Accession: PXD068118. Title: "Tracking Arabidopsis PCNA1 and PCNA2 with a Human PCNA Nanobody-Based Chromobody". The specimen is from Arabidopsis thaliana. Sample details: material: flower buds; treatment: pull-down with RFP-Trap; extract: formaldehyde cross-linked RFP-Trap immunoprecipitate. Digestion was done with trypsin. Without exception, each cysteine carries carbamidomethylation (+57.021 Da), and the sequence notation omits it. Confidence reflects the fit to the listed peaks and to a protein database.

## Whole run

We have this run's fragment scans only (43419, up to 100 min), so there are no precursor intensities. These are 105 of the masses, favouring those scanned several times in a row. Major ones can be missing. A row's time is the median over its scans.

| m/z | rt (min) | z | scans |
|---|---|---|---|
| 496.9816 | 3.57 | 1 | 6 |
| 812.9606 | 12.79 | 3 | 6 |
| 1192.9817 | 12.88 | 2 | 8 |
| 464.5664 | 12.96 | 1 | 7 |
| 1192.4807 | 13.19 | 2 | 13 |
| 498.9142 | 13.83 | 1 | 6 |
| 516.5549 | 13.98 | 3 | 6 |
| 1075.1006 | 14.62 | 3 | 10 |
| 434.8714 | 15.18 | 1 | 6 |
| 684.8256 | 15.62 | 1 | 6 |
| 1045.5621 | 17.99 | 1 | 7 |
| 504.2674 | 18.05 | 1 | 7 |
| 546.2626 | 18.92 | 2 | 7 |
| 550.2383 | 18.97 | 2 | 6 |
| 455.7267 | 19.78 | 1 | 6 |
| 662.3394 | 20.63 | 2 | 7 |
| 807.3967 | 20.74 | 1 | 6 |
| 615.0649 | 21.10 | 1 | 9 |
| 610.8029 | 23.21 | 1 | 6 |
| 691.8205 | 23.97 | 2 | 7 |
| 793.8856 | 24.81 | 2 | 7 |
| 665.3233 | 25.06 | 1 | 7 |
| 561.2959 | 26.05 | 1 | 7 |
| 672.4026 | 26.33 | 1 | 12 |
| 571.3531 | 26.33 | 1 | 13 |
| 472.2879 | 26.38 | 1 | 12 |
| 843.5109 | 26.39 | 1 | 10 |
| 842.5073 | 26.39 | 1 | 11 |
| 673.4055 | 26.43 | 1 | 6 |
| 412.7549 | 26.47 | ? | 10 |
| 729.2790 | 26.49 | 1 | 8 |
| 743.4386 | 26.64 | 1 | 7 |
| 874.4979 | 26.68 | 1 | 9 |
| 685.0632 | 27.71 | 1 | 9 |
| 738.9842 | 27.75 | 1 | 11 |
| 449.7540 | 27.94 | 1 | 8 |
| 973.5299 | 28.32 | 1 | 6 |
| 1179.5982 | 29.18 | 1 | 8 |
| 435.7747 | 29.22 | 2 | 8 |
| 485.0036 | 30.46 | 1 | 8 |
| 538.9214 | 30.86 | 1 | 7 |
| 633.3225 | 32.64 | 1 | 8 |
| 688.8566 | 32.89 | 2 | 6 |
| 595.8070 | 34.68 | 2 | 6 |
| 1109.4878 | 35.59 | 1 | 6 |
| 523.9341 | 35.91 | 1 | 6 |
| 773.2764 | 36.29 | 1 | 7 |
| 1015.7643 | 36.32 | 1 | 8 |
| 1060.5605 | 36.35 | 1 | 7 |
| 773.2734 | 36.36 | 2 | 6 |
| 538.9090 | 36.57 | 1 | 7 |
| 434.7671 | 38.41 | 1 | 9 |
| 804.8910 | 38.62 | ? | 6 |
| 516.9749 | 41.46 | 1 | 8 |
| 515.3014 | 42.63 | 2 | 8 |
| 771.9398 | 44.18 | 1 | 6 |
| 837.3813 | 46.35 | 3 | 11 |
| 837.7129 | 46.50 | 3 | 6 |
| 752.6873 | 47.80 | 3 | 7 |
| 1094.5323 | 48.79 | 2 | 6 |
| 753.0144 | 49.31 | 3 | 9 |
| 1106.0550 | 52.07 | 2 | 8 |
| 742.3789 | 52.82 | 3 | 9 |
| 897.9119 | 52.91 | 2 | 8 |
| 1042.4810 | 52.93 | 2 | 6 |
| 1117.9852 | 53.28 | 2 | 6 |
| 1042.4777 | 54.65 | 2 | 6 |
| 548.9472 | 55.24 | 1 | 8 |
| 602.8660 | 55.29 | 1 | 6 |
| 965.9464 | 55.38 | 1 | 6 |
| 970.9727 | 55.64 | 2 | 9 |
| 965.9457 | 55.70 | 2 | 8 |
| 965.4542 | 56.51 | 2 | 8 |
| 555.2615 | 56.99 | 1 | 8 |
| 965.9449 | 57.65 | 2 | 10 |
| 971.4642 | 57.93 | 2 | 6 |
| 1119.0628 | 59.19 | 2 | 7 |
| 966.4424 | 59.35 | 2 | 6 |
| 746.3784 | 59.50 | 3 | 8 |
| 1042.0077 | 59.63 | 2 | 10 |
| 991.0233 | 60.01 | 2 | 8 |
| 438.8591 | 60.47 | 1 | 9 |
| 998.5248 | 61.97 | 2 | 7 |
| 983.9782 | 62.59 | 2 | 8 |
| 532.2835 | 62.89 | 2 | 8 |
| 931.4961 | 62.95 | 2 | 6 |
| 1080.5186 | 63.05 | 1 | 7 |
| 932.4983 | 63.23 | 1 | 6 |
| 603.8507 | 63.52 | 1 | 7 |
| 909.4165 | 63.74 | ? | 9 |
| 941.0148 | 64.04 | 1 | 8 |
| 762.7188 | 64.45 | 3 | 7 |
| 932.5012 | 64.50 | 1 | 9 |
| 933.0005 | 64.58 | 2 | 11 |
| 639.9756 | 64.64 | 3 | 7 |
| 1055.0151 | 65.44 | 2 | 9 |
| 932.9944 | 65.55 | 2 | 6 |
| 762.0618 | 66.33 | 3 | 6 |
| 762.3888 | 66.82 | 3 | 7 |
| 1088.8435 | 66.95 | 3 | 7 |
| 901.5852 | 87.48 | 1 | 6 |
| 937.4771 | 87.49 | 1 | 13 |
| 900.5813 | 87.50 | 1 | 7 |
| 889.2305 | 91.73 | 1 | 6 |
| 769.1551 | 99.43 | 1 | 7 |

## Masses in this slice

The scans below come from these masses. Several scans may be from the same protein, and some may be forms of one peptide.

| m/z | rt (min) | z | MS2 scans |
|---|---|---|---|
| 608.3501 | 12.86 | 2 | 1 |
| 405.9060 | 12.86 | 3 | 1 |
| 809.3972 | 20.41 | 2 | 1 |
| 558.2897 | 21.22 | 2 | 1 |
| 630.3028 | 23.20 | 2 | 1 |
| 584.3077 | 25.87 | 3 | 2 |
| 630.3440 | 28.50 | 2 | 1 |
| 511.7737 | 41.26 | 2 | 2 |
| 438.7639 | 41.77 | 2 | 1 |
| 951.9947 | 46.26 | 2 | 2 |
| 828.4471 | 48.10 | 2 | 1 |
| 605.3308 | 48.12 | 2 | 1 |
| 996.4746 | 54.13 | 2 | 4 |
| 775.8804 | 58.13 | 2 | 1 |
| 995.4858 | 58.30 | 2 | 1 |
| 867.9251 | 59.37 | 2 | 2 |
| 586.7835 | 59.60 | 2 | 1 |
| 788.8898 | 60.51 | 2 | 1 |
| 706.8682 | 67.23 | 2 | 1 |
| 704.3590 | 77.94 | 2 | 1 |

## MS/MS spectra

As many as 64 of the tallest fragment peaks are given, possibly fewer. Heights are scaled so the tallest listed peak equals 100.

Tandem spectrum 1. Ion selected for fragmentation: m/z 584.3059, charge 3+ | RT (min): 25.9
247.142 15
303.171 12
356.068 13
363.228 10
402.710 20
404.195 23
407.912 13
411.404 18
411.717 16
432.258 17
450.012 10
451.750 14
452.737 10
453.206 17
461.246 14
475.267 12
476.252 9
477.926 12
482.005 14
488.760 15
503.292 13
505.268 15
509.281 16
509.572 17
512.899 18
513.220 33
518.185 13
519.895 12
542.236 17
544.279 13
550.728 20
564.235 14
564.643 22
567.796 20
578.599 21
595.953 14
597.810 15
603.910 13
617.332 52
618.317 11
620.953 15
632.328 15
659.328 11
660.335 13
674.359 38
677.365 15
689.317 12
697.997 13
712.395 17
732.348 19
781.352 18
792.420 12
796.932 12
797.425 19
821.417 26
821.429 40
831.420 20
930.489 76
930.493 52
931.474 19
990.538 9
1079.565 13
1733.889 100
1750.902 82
Matched peaks:
432.258 y4
503.292 y5 +A
617.332 y6 +N
674.359 y7 +G
821.429 y8 +F
796.932 y16²⁺
732.348 b8
831.420 b9 +V
930.489 b10 +V
567.796 b12²⁺ +FG
660.335 b14²⁺ +NA
402.710 y8-NH3²⁺
451.750 y9-H2O²⁺
1750.902 precursor
Proposed sequence: SASSKPSSVVFGNAAVSR (90%)
Source protein: Aspartyl protease family protein 2 (APF2, Q9LNJ3)

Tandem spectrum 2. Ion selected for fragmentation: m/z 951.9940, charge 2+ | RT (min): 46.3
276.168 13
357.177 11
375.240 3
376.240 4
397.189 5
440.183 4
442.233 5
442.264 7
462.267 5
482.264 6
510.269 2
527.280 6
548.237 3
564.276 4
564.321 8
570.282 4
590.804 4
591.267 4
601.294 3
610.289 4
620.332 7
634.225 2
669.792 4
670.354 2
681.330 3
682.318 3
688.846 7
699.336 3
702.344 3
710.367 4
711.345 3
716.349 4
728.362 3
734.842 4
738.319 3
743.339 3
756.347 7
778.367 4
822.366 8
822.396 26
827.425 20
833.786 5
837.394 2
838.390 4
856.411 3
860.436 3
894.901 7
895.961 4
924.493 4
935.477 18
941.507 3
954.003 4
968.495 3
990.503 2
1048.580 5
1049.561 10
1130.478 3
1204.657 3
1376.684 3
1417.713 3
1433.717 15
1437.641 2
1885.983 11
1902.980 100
Matched peaks:
276.168 y2 +TR
375.240 y3 +V
462.267 y4 +S
620.332 y6 +GT
822.396 y8 +DS
935.477 y9 +I
1048.580 y10 +I
1204.657 y12 +GV
1376.684 y14 +N(+0.98)G
688.846 y14²⁺
1433.717 y15 +G
357.177 b3 +LDQ
527.280 b5 +IG
699.336 b7 +N(+0.98)G
756.347 b8 +G
968.495 b10 +VI
681.330 b7-H2O
837.394 b9-H2O
838.390 b9-NH3
1902.980 precursor
Proposed sequence: LDQIGN(+0.98)GGVIIDSGTSVTR (95%)
Source protein: Aspartyl protease family protein 2 (APF2, Q9LNJ3)

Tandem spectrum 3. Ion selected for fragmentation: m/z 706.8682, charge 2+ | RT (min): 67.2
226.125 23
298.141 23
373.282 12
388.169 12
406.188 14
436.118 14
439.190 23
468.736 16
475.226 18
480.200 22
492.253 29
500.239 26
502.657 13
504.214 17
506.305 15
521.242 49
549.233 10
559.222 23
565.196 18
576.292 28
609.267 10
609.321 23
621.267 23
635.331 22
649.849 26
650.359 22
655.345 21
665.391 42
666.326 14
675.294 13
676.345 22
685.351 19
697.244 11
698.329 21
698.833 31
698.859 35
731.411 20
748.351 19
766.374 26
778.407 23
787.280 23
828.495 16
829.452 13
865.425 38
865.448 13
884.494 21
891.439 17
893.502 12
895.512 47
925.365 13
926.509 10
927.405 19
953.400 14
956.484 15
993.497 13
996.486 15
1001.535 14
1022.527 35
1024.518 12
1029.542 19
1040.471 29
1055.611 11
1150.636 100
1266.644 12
Matched peaks:
373.282 y3 +LLK
665.391 y5 +EY
893.502 y7 +ID
1022.527 y8 +E
1150.636 y9 +K
748.351 b6
1040.471 b8 +EY
1266.644 b10 +LL
Proposed sequence: N(+0.98)FKEIDEYLLK (45%) / something else (55%)
Source protein: MLP-like protein 423 (MLP423, Q93VR4), if the peptide is right

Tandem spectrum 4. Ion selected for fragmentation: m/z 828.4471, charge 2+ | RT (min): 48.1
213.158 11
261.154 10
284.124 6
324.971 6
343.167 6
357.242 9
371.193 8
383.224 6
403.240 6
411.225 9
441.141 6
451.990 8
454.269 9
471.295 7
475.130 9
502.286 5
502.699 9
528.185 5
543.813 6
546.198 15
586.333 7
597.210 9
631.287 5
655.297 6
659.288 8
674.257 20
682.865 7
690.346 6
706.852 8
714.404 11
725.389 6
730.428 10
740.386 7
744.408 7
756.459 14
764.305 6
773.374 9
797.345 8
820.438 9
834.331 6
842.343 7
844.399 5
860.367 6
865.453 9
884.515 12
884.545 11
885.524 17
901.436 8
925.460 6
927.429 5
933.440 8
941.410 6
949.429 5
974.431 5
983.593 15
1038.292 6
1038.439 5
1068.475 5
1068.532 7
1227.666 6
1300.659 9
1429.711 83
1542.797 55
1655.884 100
Matched peaks:
471.295 y4
756.459 y7 +SVV
884.515 y8 +Q
983.593 y9 +V
1227.666 y11 +DE
1429.711 y13 +N(+0.98)S
1542.797 y14 +I
454.269 y4-NH3
706.852 y13-NH3²⁺
411.225 b4-H2O
655.297 b6-H2O
1068.532 b10-H2O
1655.884 precursor
Proposed sequence: IIN(+0.98)SDEVQSVVNPIK (98%)
Source protein: Large ribosomal subunit protein uL4y (RPL4D, P49691)

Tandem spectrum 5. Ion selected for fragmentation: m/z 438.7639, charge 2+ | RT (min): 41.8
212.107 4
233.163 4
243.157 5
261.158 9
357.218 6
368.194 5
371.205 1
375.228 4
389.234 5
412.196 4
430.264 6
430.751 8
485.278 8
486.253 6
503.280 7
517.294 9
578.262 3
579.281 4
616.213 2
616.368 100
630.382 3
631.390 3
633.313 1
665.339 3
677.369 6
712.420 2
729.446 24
Matched peaks:
375.228 y3 +EKV
503.280 y4 +Q
616.368 y5 +L
729.446 y6 +L
261.158 b2 +FL
486.253 y4-NH3
712.420 y6-NH3
485.278 b4-NH3
233.163 a2
Proposed sequence: FLLQEKV (80%) / LFLELNK (15%)
Different peptides fit this precursor.

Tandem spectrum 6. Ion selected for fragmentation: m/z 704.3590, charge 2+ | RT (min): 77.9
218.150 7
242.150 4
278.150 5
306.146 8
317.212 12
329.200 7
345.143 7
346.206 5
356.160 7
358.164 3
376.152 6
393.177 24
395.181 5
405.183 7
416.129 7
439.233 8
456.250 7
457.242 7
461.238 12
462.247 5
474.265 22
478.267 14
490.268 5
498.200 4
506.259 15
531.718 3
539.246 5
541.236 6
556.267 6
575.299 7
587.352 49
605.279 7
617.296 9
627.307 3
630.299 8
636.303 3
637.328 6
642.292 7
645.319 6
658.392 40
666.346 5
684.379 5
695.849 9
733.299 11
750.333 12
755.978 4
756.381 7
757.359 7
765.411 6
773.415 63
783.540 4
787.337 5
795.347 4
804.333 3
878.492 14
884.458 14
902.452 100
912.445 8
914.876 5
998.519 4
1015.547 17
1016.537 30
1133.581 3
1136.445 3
Matched peaks: no ion series assigned
Proposed sequence: unidentified

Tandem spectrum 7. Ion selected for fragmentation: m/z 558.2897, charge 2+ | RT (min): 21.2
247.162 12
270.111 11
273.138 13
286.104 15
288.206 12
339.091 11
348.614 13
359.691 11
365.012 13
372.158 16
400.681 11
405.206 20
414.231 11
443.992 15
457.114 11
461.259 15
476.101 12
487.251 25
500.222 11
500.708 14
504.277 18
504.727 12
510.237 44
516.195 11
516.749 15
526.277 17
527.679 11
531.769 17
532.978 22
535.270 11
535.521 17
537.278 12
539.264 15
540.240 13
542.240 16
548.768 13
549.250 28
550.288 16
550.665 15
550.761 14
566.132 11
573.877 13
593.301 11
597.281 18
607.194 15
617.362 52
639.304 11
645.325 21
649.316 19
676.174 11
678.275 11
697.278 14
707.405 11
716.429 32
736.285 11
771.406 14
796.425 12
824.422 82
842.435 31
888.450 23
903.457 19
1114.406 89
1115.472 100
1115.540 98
Matched peaks:
405.206 y3 +TER
504.277 y4 +V
617.362 y5 +I
716.429 y6 +V
286.104 b3 +(+26.02)-DGS
487.251 y4-NH3
Proposed sequence: (+26.02)-DGSNVIVTER (35%) / something else (65%)
Source protein: Desmoglein-1 (DSG1, Q02413, Homo sapiens), a common contaminant, if the peptide is right

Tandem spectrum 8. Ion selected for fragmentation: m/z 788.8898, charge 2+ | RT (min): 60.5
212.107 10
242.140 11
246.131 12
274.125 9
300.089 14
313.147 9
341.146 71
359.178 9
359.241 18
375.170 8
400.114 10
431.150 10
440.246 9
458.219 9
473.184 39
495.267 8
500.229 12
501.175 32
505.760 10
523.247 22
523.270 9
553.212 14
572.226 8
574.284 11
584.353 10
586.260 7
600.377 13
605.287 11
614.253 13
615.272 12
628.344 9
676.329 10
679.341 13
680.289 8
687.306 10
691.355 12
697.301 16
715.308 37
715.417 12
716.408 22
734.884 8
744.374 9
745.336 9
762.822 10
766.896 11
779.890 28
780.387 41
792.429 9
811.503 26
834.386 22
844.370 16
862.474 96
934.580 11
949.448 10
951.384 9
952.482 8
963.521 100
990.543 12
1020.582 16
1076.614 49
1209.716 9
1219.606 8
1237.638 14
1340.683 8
Matched peaks:
359.241 y3 +ALR
600.377 y5 +QL
715.417 y6 +D
862.474 y7 +F
963.521 y8 +T
1076.614 y9 +L
212.107 b3 +(+26.02)-AGG
341.146 b4 +E
501.175 b5 +C
614.253 b6 +L
715.308 b7 +T
1219.606 y10-NH3
697.301 b7-H2O
844.370 b8-H2O
473.184 a5
779.890 precursor-H2O²⁺
780.387 precursor-NH3²⁺
375.170 internal CLT
Proposed sequence: (+26.02)-AGGECLTFDQLALR (85%) / something else (15%)
Source protein: Large ribosomal subunit protein eL18y (RPL18B, P42791) (or a close relative)

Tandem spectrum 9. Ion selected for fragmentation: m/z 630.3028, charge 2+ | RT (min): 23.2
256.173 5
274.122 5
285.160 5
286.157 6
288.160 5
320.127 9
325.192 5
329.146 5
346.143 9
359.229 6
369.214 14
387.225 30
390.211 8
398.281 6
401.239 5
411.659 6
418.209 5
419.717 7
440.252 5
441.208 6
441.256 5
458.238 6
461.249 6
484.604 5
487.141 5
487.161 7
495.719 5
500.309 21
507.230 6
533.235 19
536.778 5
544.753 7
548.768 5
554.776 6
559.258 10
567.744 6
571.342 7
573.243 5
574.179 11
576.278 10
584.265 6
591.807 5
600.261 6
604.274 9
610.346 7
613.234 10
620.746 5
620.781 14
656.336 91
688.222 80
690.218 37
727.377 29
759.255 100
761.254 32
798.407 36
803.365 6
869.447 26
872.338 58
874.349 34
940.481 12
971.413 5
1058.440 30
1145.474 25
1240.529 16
Matched peaks:
458.238 y4
656.336 y6 +PT
727.377 y7 +A
798.407 y8 +A
869.447 y9 +A
940.481 y10 +A
320.127 b3 +DGF
533.235 b6 +AAA
604.274 b7 +A
441.208 y4-NH3
576.278 a7
Proposed sequence: DGFAAAAPTPGER (99%)
Source protein: NO-associated protein 1, chloroplastic/mitochondrial (NOA1, Q66GP9)

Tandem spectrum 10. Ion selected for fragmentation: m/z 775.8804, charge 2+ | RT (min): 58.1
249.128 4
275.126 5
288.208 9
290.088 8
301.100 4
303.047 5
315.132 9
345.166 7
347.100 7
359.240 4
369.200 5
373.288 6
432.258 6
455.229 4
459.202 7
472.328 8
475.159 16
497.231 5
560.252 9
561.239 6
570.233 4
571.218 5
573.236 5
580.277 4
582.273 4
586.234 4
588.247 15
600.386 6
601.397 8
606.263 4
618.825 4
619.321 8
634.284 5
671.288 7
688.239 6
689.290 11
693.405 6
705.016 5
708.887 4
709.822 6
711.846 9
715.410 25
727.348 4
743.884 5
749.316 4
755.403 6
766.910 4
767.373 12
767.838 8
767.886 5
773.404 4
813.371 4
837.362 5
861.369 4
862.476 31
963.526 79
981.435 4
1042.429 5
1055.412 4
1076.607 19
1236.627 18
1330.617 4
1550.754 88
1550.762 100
Compared with scan 8, the neutral mass is about 26.02 Da lighter. Shared peaks include scan 8's y3, y5, y6, y7, y8 and y9. Moved by the same mass: scan 8's b4 to 315.132, b5 to 475.159, b6 to 588.247, b7 to 689.290.
Matched peaks:
288.208 y2 +LR
359.240 y3 +A
472.328 y4 +L
600.386 y5 +Q
715.410 y6 +D
862.476 y7 +F
963.526 y8 +T
1076.607 y9 +L
1236.627 y10 +C
618.825 y10²⁺
711.846 y12²⁺ +GE
315.132 b4
475.159 b5 +C
588.247 b6 +L
689.290 b7 +T
570.233 b6-H2O
671.288 b7-H2O
560.252 a6
767.373 precursor-NH3²⁺
1550.762 precursor
347.100 internal GEC
Proposed sequence: AGGECLTFDQLALR (99%)
Source protein: Large ribosomal subunit protein eL18y (RPL18B, P42791) (or a close relative)

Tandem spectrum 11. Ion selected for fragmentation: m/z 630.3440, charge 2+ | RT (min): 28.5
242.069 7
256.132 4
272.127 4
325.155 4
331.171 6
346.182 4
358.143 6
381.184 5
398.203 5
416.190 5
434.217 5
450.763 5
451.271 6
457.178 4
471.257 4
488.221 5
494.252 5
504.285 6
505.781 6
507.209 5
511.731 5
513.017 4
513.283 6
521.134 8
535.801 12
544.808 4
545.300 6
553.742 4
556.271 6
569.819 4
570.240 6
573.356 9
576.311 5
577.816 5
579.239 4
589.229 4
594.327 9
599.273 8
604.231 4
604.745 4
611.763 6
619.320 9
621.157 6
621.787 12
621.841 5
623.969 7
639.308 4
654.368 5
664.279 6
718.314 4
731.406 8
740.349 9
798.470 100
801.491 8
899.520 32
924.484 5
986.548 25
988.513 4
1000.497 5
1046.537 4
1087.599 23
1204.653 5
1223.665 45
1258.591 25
Matched peaks:
573.356 y5
798.470 y7 +PQ
899.520 y8 +T
986.548 y9 +S
1087.599 y10 +T
1000.497 b10
256.132 b3-H2O
740.349 b8-H2O
398.203 internal TPQA
Proposed sequence: ATTSTPQALELK (99%)
Source protein: NusB/RsmB/TIM44 domain-containing protein (At4g26370, A0A654FSY8)

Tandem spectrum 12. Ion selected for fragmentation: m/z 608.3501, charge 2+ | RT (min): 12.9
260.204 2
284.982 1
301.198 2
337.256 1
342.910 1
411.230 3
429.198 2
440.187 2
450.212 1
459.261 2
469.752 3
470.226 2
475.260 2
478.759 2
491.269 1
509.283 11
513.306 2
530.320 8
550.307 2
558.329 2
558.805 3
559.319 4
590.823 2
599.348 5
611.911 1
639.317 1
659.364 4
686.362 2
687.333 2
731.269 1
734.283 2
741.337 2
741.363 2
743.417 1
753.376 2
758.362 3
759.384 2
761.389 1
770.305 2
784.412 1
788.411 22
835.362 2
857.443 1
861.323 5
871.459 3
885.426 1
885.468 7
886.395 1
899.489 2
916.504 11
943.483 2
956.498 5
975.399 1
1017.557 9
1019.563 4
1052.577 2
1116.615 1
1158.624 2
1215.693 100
Matched peaks:
530.320 y5
659.364 y6 +E
788.411 y7 +E
916.504 y8 +K
1017.557 y9 +T
509.283 y9²⁺
1116.615 y10 +V
558.805 y10²⁺
686.362 b6
885.468 b8 +AQ
956.498 b9 +A
478.759 b9²⁺
513.306 y5-NH3
899.489 y8-NH3
550.307 y10-NH3²⁺
469.752 b9-H2O²⁺
1052.577 b10-NH3
599.348 precursor-H2O²⁺
1215.693 precursor
Proposed sequence: VVTKEEAQAIK (99%)
Source protein: Large ribosomal subunit protein uL4y (RPL4D, P49691)

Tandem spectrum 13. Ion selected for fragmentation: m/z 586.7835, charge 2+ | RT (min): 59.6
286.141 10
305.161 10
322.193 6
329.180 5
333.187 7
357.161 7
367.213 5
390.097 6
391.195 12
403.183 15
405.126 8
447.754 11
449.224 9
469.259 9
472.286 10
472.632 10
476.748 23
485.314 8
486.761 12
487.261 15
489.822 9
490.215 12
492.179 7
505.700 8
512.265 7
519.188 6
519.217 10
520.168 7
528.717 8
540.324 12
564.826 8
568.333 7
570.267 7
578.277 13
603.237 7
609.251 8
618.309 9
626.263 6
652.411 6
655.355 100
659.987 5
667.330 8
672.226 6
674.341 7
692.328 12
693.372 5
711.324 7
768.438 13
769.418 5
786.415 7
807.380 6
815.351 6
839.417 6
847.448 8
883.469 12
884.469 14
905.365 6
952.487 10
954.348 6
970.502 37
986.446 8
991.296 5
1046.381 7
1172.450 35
Matched peaks:
322.193 y2 +FR
469.259 y3 +F
568.333 y4 +V
655.355 y5 +S
768.438 y6 +L
883.469 y7 +D
970.502 y8 +S
405.126 b4
305.161 y2-NH3
952.487 y8-H2O
476.748 y8-H2O²⁺
578.277 precursor-NH3²⁺
403.183 internal SDLS
Proposed sequence: SDSDLSVFFR (99%)
Source protein: Probable pectinesterase/pectinesterase inhibitor 44 (PME44, Q9SMY7)

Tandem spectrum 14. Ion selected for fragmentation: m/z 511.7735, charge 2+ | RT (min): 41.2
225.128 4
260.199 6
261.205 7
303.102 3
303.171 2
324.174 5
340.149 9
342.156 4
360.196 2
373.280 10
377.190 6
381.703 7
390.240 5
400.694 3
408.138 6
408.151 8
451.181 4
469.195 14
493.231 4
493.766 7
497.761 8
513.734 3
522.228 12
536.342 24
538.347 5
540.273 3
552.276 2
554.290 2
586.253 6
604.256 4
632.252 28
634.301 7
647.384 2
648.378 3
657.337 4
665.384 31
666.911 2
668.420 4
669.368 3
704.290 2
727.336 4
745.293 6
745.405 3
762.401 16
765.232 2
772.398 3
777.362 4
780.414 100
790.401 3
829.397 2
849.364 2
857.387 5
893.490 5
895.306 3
Matched peaks:
260.199 y2 +LK
373.280 y3 +L
536.342 y4 +Y
665.384 y5 +E
780.414 y6 +D
893.490 y7 +I
647.384 y5-H2O
762.401 y6-H2O
381.703 y6-H2O²⁺
340.149 b3-H2O
469.195 b4-H2O
632.252 b5-H2O
390.240 internal YLL
408.138 internal DEY
Proposed sequence: EIDEYLLK (99%)
Source protein: MLP-like protein 423 (MLP423, Q93VR4)

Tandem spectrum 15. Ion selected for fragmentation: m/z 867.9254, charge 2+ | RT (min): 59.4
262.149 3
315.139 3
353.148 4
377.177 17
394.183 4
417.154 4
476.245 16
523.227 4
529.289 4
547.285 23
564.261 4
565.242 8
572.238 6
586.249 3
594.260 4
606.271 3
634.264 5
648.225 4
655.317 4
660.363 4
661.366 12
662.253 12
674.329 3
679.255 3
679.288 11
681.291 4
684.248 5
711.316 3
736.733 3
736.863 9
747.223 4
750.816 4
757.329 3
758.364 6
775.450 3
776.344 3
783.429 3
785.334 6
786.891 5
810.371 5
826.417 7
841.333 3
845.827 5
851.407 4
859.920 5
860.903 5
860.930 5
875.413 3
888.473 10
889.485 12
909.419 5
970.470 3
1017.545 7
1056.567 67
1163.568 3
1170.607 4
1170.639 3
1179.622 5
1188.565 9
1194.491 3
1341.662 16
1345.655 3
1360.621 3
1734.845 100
Matched peaks:
262.149 y2 +SR
377.177 y3 +D
476.245 y4 +V
547.285 y5 +A
660.363 y6 +L
888.473 y8 +DL
1056.567 y10 +PA
1170.607 y11 +N
1341.662 y13 +GN
736.863 y14²⁺ +M
394.183 b3 +YVM
565.242 b5 +GN
679.288 b6 +N
776.344 b7 +P
1188.565 b11
662.253 b6-NH3
1734.845 precursor
417.154 internal MGNN
Proposed sequence: YVMGNNPADLLAVDSR (99%)
Source protein: Desmoglein-1 (DSG1, Q02413, Homo sapiens), a common contaminant

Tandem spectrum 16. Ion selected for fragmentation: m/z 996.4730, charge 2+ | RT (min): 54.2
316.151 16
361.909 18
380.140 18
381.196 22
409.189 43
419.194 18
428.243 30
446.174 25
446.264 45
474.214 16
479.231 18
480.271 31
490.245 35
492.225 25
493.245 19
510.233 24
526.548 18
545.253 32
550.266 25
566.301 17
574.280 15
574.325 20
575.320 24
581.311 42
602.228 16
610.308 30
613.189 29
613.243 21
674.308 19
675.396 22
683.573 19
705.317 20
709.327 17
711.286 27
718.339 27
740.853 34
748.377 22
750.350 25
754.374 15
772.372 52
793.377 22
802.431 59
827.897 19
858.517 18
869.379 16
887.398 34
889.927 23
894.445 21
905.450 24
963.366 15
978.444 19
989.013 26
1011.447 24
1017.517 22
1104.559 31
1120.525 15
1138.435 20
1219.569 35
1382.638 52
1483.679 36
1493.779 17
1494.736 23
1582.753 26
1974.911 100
Matched peaks:
446.264 y4
574.325 y5 +Q
802.431 y7 +EV
1017.517 y9 +SQ
1104.559 y10 +S
1219.569 y11 +D
1382.638 y12 +Y
1483.679 y13 +T
1582.753 y14 +V
409.189 b4
772.372 b7 +VTY
887.398 b8 +D
490.245 b5-H2O
869.379 b8-H2O
381.196 a4
Proposed sequence: GFGFVTYDSSQEVQN(+0.98)AIK with an M+1 precursor (55%) / something else (45%)
Source protein: RNA-binding protein CP29B, chloroplastic (CP29B, Q9ZUU4), if the peptide is right

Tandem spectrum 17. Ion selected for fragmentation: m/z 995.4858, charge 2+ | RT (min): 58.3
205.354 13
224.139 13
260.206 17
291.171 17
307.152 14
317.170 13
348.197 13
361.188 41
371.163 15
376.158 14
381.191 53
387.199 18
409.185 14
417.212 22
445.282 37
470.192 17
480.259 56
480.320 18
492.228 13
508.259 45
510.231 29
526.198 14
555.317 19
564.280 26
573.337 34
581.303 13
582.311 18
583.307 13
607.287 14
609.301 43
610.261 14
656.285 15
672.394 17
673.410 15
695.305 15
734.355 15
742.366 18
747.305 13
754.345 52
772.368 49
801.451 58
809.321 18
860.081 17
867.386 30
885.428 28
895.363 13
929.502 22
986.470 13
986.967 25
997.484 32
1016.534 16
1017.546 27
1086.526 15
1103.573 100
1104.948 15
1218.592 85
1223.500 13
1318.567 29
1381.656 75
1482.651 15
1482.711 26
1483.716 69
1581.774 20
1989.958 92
Matched peaks:
445.282 y4
573.337 y5 +Q
672.394 y6 +V
801.451 y7 +E
929.502 y8 +Q
1016.534 y9 +S
1103.573 y10 +S
1218.592 y11 +D
1381.656 y12 +Y
1482.711 y13 +T
1581.774 y14 +V
409.185 b4
508.259 b5 +V
609.301 b6 +T
772.368 b7 +Y
1318.567 b12
1086.526 y10-NH3
754.345 b7-H2O
381.191 a4
480.259 a5
986.470 precursor-H2O²⁺
986.967 precursor-NH3²⁺
1989.958 precursor
Proposed sequence: GFGFVTYDSSQEVQNAIK (99%)
Source protein: RNA-binding protein CP29B, chloroplastic (CP29B, Q9ZUU4)

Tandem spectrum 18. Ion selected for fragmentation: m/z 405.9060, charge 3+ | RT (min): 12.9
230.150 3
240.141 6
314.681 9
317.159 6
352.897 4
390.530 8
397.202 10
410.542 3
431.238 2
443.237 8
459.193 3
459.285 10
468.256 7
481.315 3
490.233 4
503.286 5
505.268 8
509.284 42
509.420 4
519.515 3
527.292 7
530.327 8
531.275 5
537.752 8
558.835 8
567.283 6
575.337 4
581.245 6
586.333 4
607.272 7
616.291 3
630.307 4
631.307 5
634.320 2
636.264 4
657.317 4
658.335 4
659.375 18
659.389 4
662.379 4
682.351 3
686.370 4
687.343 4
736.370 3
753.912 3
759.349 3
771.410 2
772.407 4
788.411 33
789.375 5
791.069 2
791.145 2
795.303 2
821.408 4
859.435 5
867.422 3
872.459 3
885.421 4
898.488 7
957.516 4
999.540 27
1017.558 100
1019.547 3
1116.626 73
The same neutral mass as scan 12, at another charge and at about the same time. Recurring here: scan 12's b6, y5, y6, y7, y9, y9²⁺ and y10.
Matched peaks:
459.285 y4
230.150 y4²⁺
530.327 y5 +A
659.375 y6 +E
788.411 y7 +E
1017.558 y9 +TK
509.284 y9²⁺
1116.626 y10 +V
686.370 b6
443.237 b8²⁺ +AQ
898.488 y8-H2O
999.540 y9-H2O
Proposed sequence: VVTKEEAQAIK (99%)
Source protein: Large ribosomal subunit protein uL4y (RPL4D, P49691)

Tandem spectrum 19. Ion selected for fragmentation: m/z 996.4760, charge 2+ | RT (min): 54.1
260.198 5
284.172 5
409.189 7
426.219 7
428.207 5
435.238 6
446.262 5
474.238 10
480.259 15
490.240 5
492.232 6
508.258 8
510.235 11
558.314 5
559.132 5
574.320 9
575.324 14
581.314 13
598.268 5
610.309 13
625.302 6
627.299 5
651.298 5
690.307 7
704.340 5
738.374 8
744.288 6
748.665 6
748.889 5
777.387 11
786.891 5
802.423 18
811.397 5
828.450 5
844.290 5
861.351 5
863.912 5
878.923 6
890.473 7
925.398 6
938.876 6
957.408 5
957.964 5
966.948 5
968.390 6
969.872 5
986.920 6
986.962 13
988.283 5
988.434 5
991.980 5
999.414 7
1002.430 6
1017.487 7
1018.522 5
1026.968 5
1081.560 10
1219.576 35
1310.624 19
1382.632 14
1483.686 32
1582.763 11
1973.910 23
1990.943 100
Matched peaks:
260.198 y2 +IK
446.262 y4 +N(+0.98)A
574.320 y5 +Q
802.423 y7 +EV
1219.576 y11
1382.632 y12 +Y
1483.686 y13 +T
1582.763 y14 +V
409.189 b4
508.258 b5 +V
490.240 b5-H2O
480.259 a5
986.962 precursor-H2O²⁺
1990.943 precursor
575.324 y5 13C
Proposed sequence: GFGFVTYDSSQEVQN(+0.98)AIK with an M+1 precursor (85%) / something else (15%)
Source protein: RNA-binding protein CP29B, chloroplastic (CP29B, Q9ZUU4)

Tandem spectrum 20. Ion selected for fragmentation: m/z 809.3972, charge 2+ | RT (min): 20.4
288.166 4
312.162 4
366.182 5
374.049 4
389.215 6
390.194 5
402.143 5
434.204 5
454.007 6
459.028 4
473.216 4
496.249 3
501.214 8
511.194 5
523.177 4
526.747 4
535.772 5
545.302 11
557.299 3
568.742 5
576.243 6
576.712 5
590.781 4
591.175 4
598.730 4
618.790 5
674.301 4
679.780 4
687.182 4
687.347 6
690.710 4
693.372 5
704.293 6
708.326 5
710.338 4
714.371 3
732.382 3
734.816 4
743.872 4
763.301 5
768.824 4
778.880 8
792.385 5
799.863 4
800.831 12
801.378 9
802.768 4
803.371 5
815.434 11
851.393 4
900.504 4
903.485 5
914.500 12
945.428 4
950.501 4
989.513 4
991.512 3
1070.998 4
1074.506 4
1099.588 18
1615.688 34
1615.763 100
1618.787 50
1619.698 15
Matched peaks:
389.215 y3 +NQK
545.302 y5 +GV
815.434 y8 +GNV
914.500 y9 +V
1099.588 y11 +GQ
576.243 b6
704.293 b7 +Q
803.371 b8 +V
402.143 b4-H2O
501.214 b5-H2O
Proposed sequence: CSATVGQVGNVGVNQK (80%) / something else (20%)
Source protein: Large ribosomal subunit protein uL2cz/uL2cy (rpl2-A, P56791), if the peptide is right

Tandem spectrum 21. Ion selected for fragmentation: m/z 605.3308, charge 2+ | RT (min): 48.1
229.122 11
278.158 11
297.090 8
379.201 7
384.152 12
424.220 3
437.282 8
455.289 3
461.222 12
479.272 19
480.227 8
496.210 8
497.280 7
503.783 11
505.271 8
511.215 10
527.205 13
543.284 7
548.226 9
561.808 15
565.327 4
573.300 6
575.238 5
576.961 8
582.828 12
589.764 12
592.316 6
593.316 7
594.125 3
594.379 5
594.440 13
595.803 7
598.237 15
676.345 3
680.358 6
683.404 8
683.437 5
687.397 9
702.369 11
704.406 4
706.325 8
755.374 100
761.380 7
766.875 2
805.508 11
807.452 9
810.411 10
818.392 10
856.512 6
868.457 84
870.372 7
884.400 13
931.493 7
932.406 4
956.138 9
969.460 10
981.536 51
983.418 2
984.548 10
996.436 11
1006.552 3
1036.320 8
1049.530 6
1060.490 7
Matched peaks:
278.158 y2 +MK
379.201 y3 +T
592.316 y5 +NV
755.374 y6 +Y
868.457 y7 +L
981.536 y8 +I
229.122 b2 +EV
455.289 b4 +IL
437.282 b4-H2O
Proposed sequence: EVILYNVTMK (99%)
Source protein: Pentatricopeptide repeat-containing protein At4g16390, chloroplastic (P67, Q8GWE0)

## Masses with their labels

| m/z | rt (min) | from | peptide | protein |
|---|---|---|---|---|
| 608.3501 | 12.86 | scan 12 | VVTKEEAQAIK | RPL4D |
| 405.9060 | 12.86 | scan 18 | VVTKEEAQAIK | RPL4D |
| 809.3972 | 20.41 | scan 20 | CSATVGQVGNVGVNQK (uncertain) | rpl2-A, if the peptide is right |
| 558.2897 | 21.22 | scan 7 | (+26.02)-DGSNVIVTER (only a guess) | DSG1 of Homo sapiens, a contaminant, if the peptide is right |
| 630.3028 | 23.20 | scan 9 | DGFAAAAPTPGER | NOA1 |
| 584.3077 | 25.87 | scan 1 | SASSKPSSVVFGNAAVSR | APF2 |
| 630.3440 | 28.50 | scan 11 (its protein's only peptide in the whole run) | ATTSTPQALELK | NusB/RsmB/TIM44 domain-containing protein (A0A654FSY8) (rests on one peptide) |
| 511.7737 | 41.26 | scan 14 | EIDEYLLK | MLP423 |
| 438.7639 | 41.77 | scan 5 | FLLQEKV (uncertain) | - |
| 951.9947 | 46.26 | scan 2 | LDQIGN(+0.98)GGVIIDSGTSVTR | APF2 |
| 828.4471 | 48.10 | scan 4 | IIN(+0.98)SDEVQSVVNPIK | RPL4D |
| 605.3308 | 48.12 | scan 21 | EVILYNVTMK | P67 |
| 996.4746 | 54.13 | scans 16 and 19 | GFGFVTYDSSQEVQN(+0.98)AIK with an M+1 precursor | CP29B |
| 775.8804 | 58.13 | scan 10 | AGGECLTFDQLALR | RPL18B (or a close relative) |
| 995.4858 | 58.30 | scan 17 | GFGFVTYDSSQEVQNAIK | CP29B |
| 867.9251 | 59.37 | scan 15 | YVMGNNPADLLAVDSR | DSG1 of Homo sapiens, a contaminant |
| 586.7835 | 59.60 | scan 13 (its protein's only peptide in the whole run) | SDSDLSVFFR | PME44 (rests on one peptide) |
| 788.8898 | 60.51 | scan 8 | (+26.02)-AGGECLTFDQLALR | RPL18B (or a close relative) |
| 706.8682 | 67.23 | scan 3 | N(+0.98)FKEIDEYLLK (only a guess) | MLP423, if the peptide is right |
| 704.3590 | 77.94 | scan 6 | no label | - |

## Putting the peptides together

- Scans 1 and 2: 2 peptides of Aspartyl protease family protein 2 (APF2, Q9LNJ3). These scans cover residues 296-313 and 354-372 of its 485 residues.
- Scans 4, 12 and 18: 2 peptides of Large ribosomal subunit protein uL4y (RPL4D, P49691). These scans cover residues 299-313 and 367-377 of its 407 residues.